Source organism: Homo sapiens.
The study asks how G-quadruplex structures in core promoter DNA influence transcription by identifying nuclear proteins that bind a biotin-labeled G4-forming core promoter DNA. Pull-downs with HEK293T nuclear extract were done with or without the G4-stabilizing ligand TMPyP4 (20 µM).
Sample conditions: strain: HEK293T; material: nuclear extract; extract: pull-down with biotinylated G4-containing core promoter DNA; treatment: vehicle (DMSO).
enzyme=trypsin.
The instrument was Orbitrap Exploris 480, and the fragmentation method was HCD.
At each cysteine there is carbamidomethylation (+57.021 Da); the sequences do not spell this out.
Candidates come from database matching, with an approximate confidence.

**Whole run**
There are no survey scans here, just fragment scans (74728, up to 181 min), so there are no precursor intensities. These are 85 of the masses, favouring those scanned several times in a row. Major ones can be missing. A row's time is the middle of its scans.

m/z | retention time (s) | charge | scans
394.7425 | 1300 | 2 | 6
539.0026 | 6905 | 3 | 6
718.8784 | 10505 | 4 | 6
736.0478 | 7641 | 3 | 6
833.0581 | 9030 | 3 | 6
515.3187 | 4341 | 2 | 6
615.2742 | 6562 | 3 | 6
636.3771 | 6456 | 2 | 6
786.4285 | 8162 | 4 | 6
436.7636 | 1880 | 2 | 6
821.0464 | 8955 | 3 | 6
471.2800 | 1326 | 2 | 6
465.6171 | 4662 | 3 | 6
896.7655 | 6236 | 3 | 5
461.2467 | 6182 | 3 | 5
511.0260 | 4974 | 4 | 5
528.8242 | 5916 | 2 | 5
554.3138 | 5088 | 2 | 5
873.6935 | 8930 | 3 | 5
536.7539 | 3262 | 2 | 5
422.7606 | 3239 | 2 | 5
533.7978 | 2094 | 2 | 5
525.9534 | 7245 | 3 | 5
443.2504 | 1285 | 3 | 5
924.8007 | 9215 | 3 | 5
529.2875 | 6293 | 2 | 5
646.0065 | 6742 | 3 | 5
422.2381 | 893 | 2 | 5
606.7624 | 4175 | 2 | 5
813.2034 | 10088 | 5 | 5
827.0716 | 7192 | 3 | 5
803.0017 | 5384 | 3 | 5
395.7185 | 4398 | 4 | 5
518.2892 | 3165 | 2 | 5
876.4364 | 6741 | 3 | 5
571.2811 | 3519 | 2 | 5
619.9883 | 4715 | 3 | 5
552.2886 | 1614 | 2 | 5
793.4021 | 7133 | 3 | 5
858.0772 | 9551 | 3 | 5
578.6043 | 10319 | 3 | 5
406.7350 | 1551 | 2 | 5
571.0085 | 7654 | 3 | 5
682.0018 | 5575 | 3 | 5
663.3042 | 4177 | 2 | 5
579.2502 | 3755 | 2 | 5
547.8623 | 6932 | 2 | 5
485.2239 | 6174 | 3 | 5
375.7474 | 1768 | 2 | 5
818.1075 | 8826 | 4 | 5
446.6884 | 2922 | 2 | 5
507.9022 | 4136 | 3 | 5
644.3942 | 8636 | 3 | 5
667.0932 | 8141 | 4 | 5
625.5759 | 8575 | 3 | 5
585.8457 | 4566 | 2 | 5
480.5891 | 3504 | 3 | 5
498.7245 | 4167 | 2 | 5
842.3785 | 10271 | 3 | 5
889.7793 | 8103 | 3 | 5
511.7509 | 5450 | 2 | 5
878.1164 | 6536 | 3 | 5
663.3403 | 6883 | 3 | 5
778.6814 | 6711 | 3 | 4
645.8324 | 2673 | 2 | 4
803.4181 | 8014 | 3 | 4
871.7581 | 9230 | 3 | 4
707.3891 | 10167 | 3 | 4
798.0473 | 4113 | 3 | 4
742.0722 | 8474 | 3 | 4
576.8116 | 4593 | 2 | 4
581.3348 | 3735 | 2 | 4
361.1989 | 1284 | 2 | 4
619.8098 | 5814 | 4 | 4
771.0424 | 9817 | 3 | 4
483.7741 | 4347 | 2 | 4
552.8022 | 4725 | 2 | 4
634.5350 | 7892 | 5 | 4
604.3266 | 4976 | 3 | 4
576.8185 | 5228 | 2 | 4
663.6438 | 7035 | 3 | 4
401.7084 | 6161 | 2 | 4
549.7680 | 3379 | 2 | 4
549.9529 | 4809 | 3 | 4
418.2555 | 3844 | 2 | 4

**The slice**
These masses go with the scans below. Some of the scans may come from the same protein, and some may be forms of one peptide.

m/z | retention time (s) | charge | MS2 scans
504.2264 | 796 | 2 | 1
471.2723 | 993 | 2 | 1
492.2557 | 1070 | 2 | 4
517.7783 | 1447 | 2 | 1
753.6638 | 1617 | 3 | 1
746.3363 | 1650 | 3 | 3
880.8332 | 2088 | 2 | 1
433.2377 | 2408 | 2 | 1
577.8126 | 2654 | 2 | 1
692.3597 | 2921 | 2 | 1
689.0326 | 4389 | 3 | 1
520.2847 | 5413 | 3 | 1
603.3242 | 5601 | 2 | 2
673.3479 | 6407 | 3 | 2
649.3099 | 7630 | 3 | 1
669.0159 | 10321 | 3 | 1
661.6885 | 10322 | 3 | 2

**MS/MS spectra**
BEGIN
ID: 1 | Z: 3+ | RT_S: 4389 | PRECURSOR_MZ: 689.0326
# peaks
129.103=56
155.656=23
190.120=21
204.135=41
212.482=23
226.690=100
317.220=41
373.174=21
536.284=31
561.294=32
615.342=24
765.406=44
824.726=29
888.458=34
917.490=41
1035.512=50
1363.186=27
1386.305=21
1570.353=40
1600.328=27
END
Peptide call: EGIVHPTTAEIDLKEDIGK (0.90)
Protein: Core histone macro-H2A.2 (MACROH2A2, Q9P0M6)
Annotation:
ion	m/z
y2 +GK	204.14
y3 +I	317.22
y5 +ED	561.29
y8 +DLK	917.49
y14++	765.41
b5	536.28
b10	1035.51
y1-H2O	129.10
b9-H2O	888.46
int(KED)	373.17

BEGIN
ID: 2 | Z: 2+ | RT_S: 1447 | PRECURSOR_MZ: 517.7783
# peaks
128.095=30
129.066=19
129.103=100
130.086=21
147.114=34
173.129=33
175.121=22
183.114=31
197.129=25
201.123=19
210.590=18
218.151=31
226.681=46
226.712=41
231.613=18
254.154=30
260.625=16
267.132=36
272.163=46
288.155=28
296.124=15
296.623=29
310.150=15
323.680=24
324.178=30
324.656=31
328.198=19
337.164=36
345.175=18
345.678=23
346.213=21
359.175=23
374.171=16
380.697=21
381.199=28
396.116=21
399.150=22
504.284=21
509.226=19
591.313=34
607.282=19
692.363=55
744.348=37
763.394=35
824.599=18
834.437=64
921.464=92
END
Peptide call: ISAATSLSER (0.99)
Protein: Homeobox protein Hox-B13 (HOXB13, Q92826)
Annotation:
ion	m/z
y1 +R	175.12
y4 +LSE	504.28
y5 +S	591.31
y6 +T	692.36
y7 +A	763.39
y8 +A	834.44
y9 +S	921.46
b2 +IS	201.12
b3 +A	272.16
y3-NH3	374.17
b2-H2O	183.11
b3-H2O	254.15
a2	173.13
int(SLS)	288.16

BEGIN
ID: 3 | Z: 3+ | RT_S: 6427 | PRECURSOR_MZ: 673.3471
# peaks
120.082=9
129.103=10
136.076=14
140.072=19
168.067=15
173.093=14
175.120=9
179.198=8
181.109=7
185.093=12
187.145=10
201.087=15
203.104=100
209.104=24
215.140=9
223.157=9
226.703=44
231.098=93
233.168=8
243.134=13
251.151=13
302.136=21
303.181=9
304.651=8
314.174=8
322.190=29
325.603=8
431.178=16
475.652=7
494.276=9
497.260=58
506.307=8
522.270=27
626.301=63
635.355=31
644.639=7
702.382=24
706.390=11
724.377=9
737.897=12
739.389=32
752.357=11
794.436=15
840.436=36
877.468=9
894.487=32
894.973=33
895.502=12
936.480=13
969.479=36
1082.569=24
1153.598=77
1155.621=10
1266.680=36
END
Peptide call: TEAEIAHIALETLEGHQR (0.99)
Protein: Flotillin-1 (FLOT1, O75955)
Annotation:
ion	m/z
y1 +R	175.12
y2 +Q	303.18
y4 +GH	497.26
y5 +E	626.30
y6 +L	739.39
y7 +T	840.44
y8 +E	969.48
y9 +L	1082.57
y10 +A	1153.60
y11 +I	1266.68
y12++ +H	702.38
y13++ +A	737.90
y14++ +I	794.44
y16++ +AE	894.49
b2 +TE	231.10
b3 +A	302.14
b4 +E	431.18
b7 +IAH	752.36
b9 +IA	936.48
y5-H2O++	304.65
a2	203.10
int(EA-CO)	173.09
int(AH-CO)	181.11
int(TL-CO)	187.15
int(EA)	201.09
int(AH)	209.10
int(TL)	215.14
int(HI-CO)	223.16
int(EI)	243.13
int(HI)	251.15
int(AEI)	314.17
int(IAH)	322.19

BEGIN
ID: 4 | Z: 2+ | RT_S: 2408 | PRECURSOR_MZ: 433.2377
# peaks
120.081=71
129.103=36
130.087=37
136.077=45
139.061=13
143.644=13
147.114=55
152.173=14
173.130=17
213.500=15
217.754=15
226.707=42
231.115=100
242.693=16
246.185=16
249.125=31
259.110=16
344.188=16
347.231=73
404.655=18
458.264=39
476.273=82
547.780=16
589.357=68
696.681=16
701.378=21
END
Peptide call: EFLETVK (0.95)
Protein: Core histone macro-H2A.2 (MACROH2A2, Q9P0M6)
Annotation:
ion	m/z
y1 +K	147.11
y2 +V	246.19
y3 +T	347.23
y4 +E	476.27
y5 +L	589.36
y1-H2O	129.10
y1-NH3	130.09
y4-H2O	458.26
b2-H2O	259.11
a2	249.13
immonium F	120.08

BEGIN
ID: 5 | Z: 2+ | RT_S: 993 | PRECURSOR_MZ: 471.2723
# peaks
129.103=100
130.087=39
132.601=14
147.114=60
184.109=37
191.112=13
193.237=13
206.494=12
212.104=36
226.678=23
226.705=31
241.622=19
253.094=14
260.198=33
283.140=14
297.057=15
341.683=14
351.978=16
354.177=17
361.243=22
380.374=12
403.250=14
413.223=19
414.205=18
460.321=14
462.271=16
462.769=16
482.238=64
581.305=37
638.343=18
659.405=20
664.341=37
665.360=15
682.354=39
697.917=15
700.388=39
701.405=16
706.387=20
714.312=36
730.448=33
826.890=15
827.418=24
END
Peptide call: QT[Dehydrated]AAQVTLK (0.90)
Protein: Core histone macro-H2A.2 (MACROH2A2, Q9P0M6)
Annotation:
ion	m/z
y1 +K	147.11
y2 +L	260.20
y3 +T	361.24
y4 +V	460.32
y6 +AQ	659.41
y7 +A	730.45
b2 +QT[Dehydrated]	212.10
b3 +A	283.14
b4 +A	354.18
b5 +Q	482.24
b6 +V	581.31
b7 +T	682.35
y1-H2O	129.10
y1-NH3	130.09
b7-H2O	664.34
a2	184.11
prec-H2O++	462.27
prec-NH3++	462.77

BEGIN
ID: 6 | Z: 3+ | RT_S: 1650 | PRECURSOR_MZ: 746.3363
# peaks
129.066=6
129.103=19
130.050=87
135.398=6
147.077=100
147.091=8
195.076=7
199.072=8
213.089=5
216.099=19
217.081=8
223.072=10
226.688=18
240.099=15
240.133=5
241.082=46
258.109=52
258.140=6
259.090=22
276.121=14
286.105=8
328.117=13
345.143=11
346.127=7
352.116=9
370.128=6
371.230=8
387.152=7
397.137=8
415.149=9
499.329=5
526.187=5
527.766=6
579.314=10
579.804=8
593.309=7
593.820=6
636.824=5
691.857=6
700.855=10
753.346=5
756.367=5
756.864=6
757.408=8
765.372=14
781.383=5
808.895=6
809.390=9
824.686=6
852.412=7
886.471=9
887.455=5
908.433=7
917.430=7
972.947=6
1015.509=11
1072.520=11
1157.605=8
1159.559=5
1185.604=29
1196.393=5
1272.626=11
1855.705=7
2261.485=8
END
Peptide call: KLEKEEEEGISQESSEEEQ (0.99)
Protein: High mobility group protein HMG-I/HMG-Y (HMGA1, P17096)
Annotation:
ion	m/z
y1 +Q	147.08
y2 +E	276.12
b3 +KLE	371.23
b4 +K	499.33
b6 +EE	757.41
b7 +E	886.47
b8 +E	1015.51
b9 +G	1072.52
b10 +I	1185.60
b10++	593.31
b11 +S	1272.63
b11++	636.82
b12++ +Q	700.86
b13++ +E	765.37
b14++ +S	808.90
b15++ +S	852.41
y1-H2O	129.07
y1-NH3	130.05
y2-H2O	258.11
y2-NH3	259.09
y3-H2O	387.15
b9-H2O++	527.77
b12-H2O++	691.86
b13-H2O++	756.37
b13-NH3++	756.86
b16-NH3++	908.43
b17-NH3++	972.95
int(ES-H2O)	199.07
int(SQ)	216.10
int(ES)	217.08
int(SEE-H2O)	328.12
int(SQE)	345.14
int(SEE)	346.13
b14++ isotope	809.39

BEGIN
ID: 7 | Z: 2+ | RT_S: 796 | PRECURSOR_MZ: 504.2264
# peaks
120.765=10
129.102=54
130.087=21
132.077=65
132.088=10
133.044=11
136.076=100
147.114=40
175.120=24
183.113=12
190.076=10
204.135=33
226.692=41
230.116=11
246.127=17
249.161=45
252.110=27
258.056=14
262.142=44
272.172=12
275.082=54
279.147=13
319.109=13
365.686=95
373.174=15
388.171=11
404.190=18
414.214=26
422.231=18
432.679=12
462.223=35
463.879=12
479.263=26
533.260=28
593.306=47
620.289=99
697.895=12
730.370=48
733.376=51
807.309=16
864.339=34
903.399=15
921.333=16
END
Peptide call: NCLSAAEDK (0.99)
Protein: Core histone macro-H2A.2 (MACROH2A2, Q9P0M6)
Annotation:
ion	m/z
y1 +K	147.11
y2 +D	262.14
y4 +AE	462.22
y5 +A	533.26
y6 +S	620.29
y7 +L	733.38
b2 +NC	275.08
b3 +L	388.17
y1-H2O	129.10
y1-NH3	130.09
y3-H2O	373.17
b2-NH3	258.06
int(SAA)	230.12
immonium C(cam)	133.04
Likely co-fragmented peptide: YLHNFQGK, 2+, precursor 503.76. Ions: y2 204.14, b3 414.21, y4 479.26, y5 593.31, y6 730.37

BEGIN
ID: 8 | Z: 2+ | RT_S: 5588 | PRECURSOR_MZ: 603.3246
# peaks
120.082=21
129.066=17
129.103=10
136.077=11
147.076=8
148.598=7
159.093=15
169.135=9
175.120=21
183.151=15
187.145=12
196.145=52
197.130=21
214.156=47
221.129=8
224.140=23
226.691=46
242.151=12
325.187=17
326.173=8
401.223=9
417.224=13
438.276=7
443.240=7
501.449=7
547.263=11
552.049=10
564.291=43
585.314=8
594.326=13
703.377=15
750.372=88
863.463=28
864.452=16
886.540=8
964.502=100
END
Peptide call: QITIWFQNR (0.99)
Protein: Homeobox protein Hox-B13 (HOXB13, Q92826)
Annotation:
ion	m/z
y1 +R	175.12
y3 +QN	417.22
y4 +F	564.29
y5 +W	750.37
y6 +I	863.46
y7 +T	964.50
b2 +QI	242.15
y4-NH3	547.26
b2-H2O	224.14
b3-H2O	325.19
b3-NH3	326.17
b4-H2O	438.28
a2	214.16
prec-H2O++	594.33
int(TIW)	401.22
immonium F	120.08
immonium W	159.09

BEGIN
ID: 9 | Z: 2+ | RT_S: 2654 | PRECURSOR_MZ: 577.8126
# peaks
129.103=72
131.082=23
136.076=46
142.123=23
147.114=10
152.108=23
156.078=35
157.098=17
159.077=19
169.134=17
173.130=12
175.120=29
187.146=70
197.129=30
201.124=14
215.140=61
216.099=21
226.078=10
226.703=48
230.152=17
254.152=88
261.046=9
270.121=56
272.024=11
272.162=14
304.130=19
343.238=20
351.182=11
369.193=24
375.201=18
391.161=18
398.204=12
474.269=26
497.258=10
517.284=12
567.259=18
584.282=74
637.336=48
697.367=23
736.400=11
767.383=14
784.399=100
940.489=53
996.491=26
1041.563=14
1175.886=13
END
Peptide call: LTGVSISQVNH (0.99)
Protein: Flotillin-1 (FLOT1, O75955)
Annotation:
ion	m/z
y1 +H	156.08
y2 +N	270.12
y3 +V	369.19
y5 +SQ	584.28
y6 +I	697.37
y7 +S	784.40
y9 +GV	940.49
b2 +LT	215.14
b3 +G	272.16
y3-H2O	351.18
y5-NH3	567.26
b2-H2O	197.13
b3-H2O	254.15
a2	187.15
int(GV-CO)	129.10
int(TG-CO)	131.08
int(GV)	157.10
int(TG)	159.08
int(SI-CO)	173.13
int(SI)	201.12
int(SQ)	216.10

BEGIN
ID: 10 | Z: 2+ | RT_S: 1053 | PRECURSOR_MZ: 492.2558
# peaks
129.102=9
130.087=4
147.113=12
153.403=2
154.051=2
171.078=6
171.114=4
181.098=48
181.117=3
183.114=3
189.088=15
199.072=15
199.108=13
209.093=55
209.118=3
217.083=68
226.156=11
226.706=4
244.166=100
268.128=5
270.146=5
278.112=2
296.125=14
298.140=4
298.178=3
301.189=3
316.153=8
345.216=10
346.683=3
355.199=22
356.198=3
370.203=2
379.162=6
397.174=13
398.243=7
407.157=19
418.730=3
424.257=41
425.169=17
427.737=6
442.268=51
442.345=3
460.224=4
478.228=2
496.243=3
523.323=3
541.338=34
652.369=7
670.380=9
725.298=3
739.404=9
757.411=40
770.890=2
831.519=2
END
Peptide call: EPSEVPTPK (0.99)
Protein: High mobility group protein HMG-I/HMG-Y (HMGA1, P17096)
Annotation:
ion	m/z
y1 +K	147.11
y2 +P	244.17
y3 +T	345.22
y4 +P	442.27
y5 +V	541.34
y6 +E	670.38
y7 +S	757.41
y8++ +P	427.74
y1-H2O	129.10
y1-NH3	130.09
y2-H2O	226.16
y4-H2O	424.26
y5-H2O	523.32
y6-H2O	652.37
y7-H2O	739.40
y7-H2O++	370.20
y8-H2O++	418.73
b2-H2O	209.09
b3-H2O	296.13
b4-H2O	425.17
a2	199.11
int(SE-CO)	189.09
int(SE-H2O)	199.07
int(SE)	217.08
int(SEV-H2O)	298.14
int(VPT)	298.18
int(SEV)	316.15

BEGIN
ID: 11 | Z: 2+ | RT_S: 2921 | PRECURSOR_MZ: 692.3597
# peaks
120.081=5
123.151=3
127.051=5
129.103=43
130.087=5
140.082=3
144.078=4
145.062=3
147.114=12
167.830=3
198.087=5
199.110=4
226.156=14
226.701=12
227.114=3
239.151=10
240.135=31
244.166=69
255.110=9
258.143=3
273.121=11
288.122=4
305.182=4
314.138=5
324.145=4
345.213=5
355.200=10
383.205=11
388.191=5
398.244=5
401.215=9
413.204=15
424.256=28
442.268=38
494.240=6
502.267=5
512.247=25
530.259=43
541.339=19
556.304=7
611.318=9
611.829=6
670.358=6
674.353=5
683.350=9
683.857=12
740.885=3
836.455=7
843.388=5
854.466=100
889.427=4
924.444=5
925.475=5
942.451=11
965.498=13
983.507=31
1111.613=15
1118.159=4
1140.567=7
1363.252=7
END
Against scan 10, the neutral mass is about 400.21 Da heavier. The peaks in common include that scan's y1, y2, y3, y4 and y5.
Peptide call: GSQKEPSEVPTPK (0.99)
Protein: High mobility group protein HMG-I/HMG-Y (HMGA1, P17096)
Annotation:
ion	m/z
y1 +K	147.11
y2 +P	244.17
y3 +T	345.21
y4 +P	442.27
y5 +V	541.34
y8 +PSE	854.47
y9 +E	983.51
y10 +K	1111.61
y10++	556.30
b2 +GS	145.06
b3 +Q	273.12
b4 +K	401.22
b5 +E	530.26
b8 +PSE	843.39
b9 +V	942.45
b11 +PT	1140.57
y1-H2O	129.10
y1-NH3	130.09
y2-H2O	226.16
y4-H2O	424.26
y8-H2O	836.46
y9-H2O	965.50
y11-NH3++	611.83
b2-H2O	127.05
b3-H2O	255.11
b4-H2O	383.21
b5-H2O	512.25
b9-H2O	924.44
a5	502.27
prec-H2O++	683.35
prec-NH3++	683.86
int(PT)	199.11
int(EPS)	314.14
int(KEP)	355.20
int(PSEV)	413.20

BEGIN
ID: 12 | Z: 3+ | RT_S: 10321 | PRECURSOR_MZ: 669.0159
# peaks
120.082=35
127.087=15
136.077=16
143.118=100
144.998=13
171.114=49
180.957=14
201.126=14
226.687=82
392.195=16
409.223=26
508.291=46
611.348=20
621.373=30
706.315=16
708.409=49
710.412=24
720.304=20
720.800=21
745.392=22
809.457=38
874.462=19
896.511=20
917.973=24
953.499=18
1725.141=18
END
Peptide call: VASSDLVNMGISVVSYTLK plus a sodium ion in place of a proton (+21.982 Da), site not determined (0.40); or none of these (0.60)
Protein: Flotillin-1 (FLOT1, O75955), if the peptide is right
Annotation:
ion	m/z
y5	611.35
y6 +V	710.41
y8 +SV	896.51
y16++	874.46
y17++ +S	917.97
y18++ +A	953.50
b2 +VA	171.11
a2	143.12
immonium Y	136.08

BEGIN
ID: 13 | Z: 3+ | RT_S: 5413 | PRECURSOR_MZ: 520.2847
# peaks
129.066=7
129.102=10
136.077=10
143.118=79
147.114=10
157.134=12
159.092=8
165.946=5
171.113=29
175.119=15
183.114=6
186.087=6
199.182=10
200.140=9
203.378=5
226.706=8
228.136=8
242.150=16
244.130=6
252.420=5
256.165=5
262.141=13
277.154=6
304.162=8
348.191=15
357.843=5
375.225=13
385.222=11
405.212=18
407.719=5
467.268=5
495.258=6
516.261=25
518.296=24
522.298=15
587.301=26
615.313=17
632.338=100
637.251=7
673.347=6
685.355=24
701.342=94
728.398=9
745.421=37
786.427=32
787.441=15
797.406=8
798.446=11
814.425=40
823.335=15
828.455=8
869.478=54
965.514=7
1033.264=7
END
Peptide call: RVEMANLLNLTER (0.99)
Protein: Homeobox protein Hox-A3 (HOXA3, O43365) (or a close relative)
Annotation:
ion	m/z
y1 +R	175.12
y2 +E	304.16
y3 +T	405.21
y4 +L	518.30
y5 +N	632.34
y6 +L	745.42
y9++ +ANL	522.30
b3 +RVE	385.22
b4 +M	516.26
b5 +A	587.30
b6 +N	701.34
b7 +L	814.43
b7++	407.72
y5-NH3	615.31
y6-NH3	728.40
b7-NH3	797.41
a6	673.35
a7	786.43
int(AN)	186.09
int(NL-CO)	200.14
int(NL)	228.14
Likely co-fragmented peptide: AVALYFIDK, 2+, precursor 520.29. Ions: y1 147.11, b2 171.11, b3 242.15, y2 262.14, y3 375.23, y5 685.36, y6 798.45, y7 869.48

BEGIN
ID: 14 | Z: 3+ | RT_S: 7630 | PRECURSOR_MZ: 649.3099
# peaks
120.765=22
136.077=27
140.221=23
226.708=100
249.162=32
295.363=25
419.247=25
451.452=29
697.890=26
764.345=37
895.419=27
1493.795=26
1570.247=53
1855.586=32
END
Peptide call: YVRYESELQM[Oxidation]PDIMR (0.55); or YVRYESELQMPDIM[Oxidation]R (0.05); or none of these (0.40)
Localization is not certain.
Protein: N-alpha-acetyltransferase 30 (NAA30, Q147X3), if the peptide is right
Annotation, taking the likeliest candidate:
ion	m/z
b3 +YVR	419.25
b12++	764.35
immonium Y	136.08

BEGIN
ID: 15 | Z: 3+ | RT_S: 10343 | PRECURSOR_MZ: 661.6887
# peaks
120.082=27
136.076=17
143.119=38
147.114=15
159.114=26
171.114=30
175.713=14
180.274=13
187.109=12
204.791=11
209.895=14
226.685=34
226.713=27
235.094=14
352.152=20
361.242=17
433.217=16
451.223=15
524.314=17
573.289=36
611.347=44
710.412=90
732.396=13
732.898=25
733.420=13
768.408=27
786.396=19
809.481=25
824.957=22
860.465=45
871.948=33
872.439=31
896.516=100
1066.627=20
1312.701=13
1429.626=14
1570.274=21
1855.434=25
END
Peptide call: VASSDLVNMGISVVSYTLK (0.99)
Protein: Flotillin-1 (FLOT1, O75955)
Annotation:
ion	m/z
y1 +K	147.11
y3 +TL	361.24
y4 +Y	524.31
y5 +S	611.35
y6 +V	710.41
y7 +V	809.48
y8 +S	896.52
y10 +GI	1066.63
b2 +VA	171.11
b6	573.29
b8 +VN	786.40
b8-H2O	768.41
a2	143.12
int(SV-CO)	159.11
int(SV)	187.11
int(SYT)	352.15
int(VSYT)	451.22
immonium Y	136.08

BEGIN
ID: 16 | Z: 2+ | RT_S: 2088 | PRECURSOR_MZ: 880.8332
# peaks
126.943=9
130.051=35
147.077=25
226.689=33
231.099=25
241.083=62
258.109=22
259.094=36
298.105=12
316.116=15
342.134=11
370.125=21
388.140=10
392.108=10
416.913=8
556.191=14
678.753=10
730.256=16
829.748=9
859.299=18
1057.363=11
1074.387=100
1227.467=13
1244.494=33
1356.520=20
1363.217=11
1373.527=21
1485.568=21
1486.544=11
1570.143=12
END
Peptide call: EEEEGISQESSEEEQ plus a sodium ion in place of a proton (+21.982 Da), site not determined (0.90)
Protein: High mobility group protein HMG-I/HMG-Y (HMGA1, P17096)
Annotation:
ion	m/z
y1 +Q	147.08
y4 +E[Cation:Na]EE	556.19
y6 +SS	730.26
y7 +E	859.30
y9 +SQ	1074.39
y11 +GI	1244.49
y12 +E	1373.53
b2 +EE	259.09
b3 +E	388.14
b12	1356.52
b13 +E	1485.57
y1-NH3	130.05
y2-H2O	258.11
y9-NH3	1057.36
y11-NH3	1227.47
b2-H2O	241.08
b3-H2O	370.13
a2	231.10
int(EEG-H2O)	298.11
int(EEG)	316.12

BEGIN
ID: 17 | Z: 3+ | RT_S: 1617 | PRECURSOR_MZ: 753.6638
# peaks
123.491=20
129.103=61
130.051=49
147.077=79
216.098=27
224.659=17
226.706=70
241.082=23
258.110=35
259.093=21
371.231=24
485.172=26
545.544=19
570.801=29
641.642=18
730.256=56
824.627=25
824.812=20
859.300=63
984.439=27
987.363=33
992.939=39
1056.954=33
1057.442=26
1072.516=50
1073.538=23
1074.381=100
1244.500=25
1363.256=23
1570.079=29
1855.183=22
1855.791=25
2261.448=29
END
Peptide call: KLEKEEEEGISQESSEEEQ plus a sodium ion in place of a proton (+21.982 Da), site not determined (0.40); or none of these (0.60)
Protein: High mobility group protein HMG-I/HMG-Y (HMGA1, P17096), if the peptide is right
Annotation:
ion	m/z
y1 +Q	147.08
y6	730.26
y7 +E	859.30
y8 +Q	987.36
y9 +S	1074.38
y11 +GI	1244.50
b3 +KLE	371.23
b9	1072.52
b18++	1056.95
y1-NH3	130.05
y2-H2O	258.11
y2-NH3	259.09
y18-NH3++	1057.44
int(SQ)	216.10

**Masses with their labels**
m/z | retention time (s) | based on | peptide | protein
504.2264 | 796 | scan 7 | NCLSAAEDK | MACROH2A2
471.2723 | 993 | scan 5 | QT[Dehydrated]AAQVTLK | MACROH2A2
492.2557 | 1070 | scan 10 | EPSEVPTPK | HMGA1
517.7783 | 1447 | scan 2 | ISAATSLSER | HOXB13
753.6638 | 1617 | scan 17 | KLEKEEEEGISQESSEEEQ with a sodium ion in place of a proton (+21.982 Da); the site is not settled (only a guess) | HMGA1, if the peptide is right
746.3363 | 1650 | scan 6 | KLEKEEEEGISQESSEEEQ | HMGA1
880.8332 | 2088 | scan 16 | EEEEGISQESSEEEQ + a sodium ion in place of a proton (+21.982 Da) (site open) | HMGA1
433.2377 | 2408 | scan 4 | EFLETVK | MACROH2A2
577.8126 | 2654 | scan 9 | LTGVSISQVNH | FLOT1
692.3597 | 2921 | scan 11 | GSQKEPSEVPTPK | HMGA1
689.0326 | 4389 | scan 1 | EGIVHPTTAEIDLKEDIGK | MACROH2A2
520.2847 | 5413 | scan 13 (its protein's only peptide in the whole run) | RVEMANLLNLTER | HOXA3 (or a close relative) (rests on one peptide)
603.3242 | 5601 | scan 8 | QITIWFQNR | HOXB13
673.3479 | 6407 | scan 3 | TEAEIAHIALETLEGHQR | FLOT1
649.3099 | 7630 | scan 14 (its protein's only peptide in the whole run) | YVRYESELQM[Oxidation]PDIMR (uncertain) | NAA30, if the peptide is right (rests on one peptide)
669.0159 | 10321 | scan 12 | VASSDLVNMGISVVSYTLK and a sodium ion in place of a proton (+21.982 Da), position not fixed by the fragments (only a guess) | FLOT1, if the peptide is right
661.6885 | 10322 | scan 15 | VASSDLVNMGISVVSYTLK | FLOT1

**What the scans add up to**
- Scans 1, 4, 5 and 7: 4 peptides of Core histone macro-H2A.2 (MACROH2A2, Q9P0M6). These scans cover residues 213-231, 240-246, 296-304 and 324-332 of its 372 residues.
- Scans 2 and 8: 2 peptides of Homeobox protein Hox-B13 (HOXB13, Q92826). These scans cover residues 249-267 of its 284 residues.
- Scans 3, 9 and 15: 3 peptides of Flotillin-1 (FLOT1, O75955). These scans cover residues 92-109, 134-152 and 411-421 of its 427 residues. Scan 12 may belong here too.
- Scans 6, 10, 11 and 16: 4 peptides of High mobility group protein HMG-I/HMG-Y (HMGA1, P17096). These scans cover residues 43-55 and 89-107 of its 107 residues. Scan 17 may belong here too.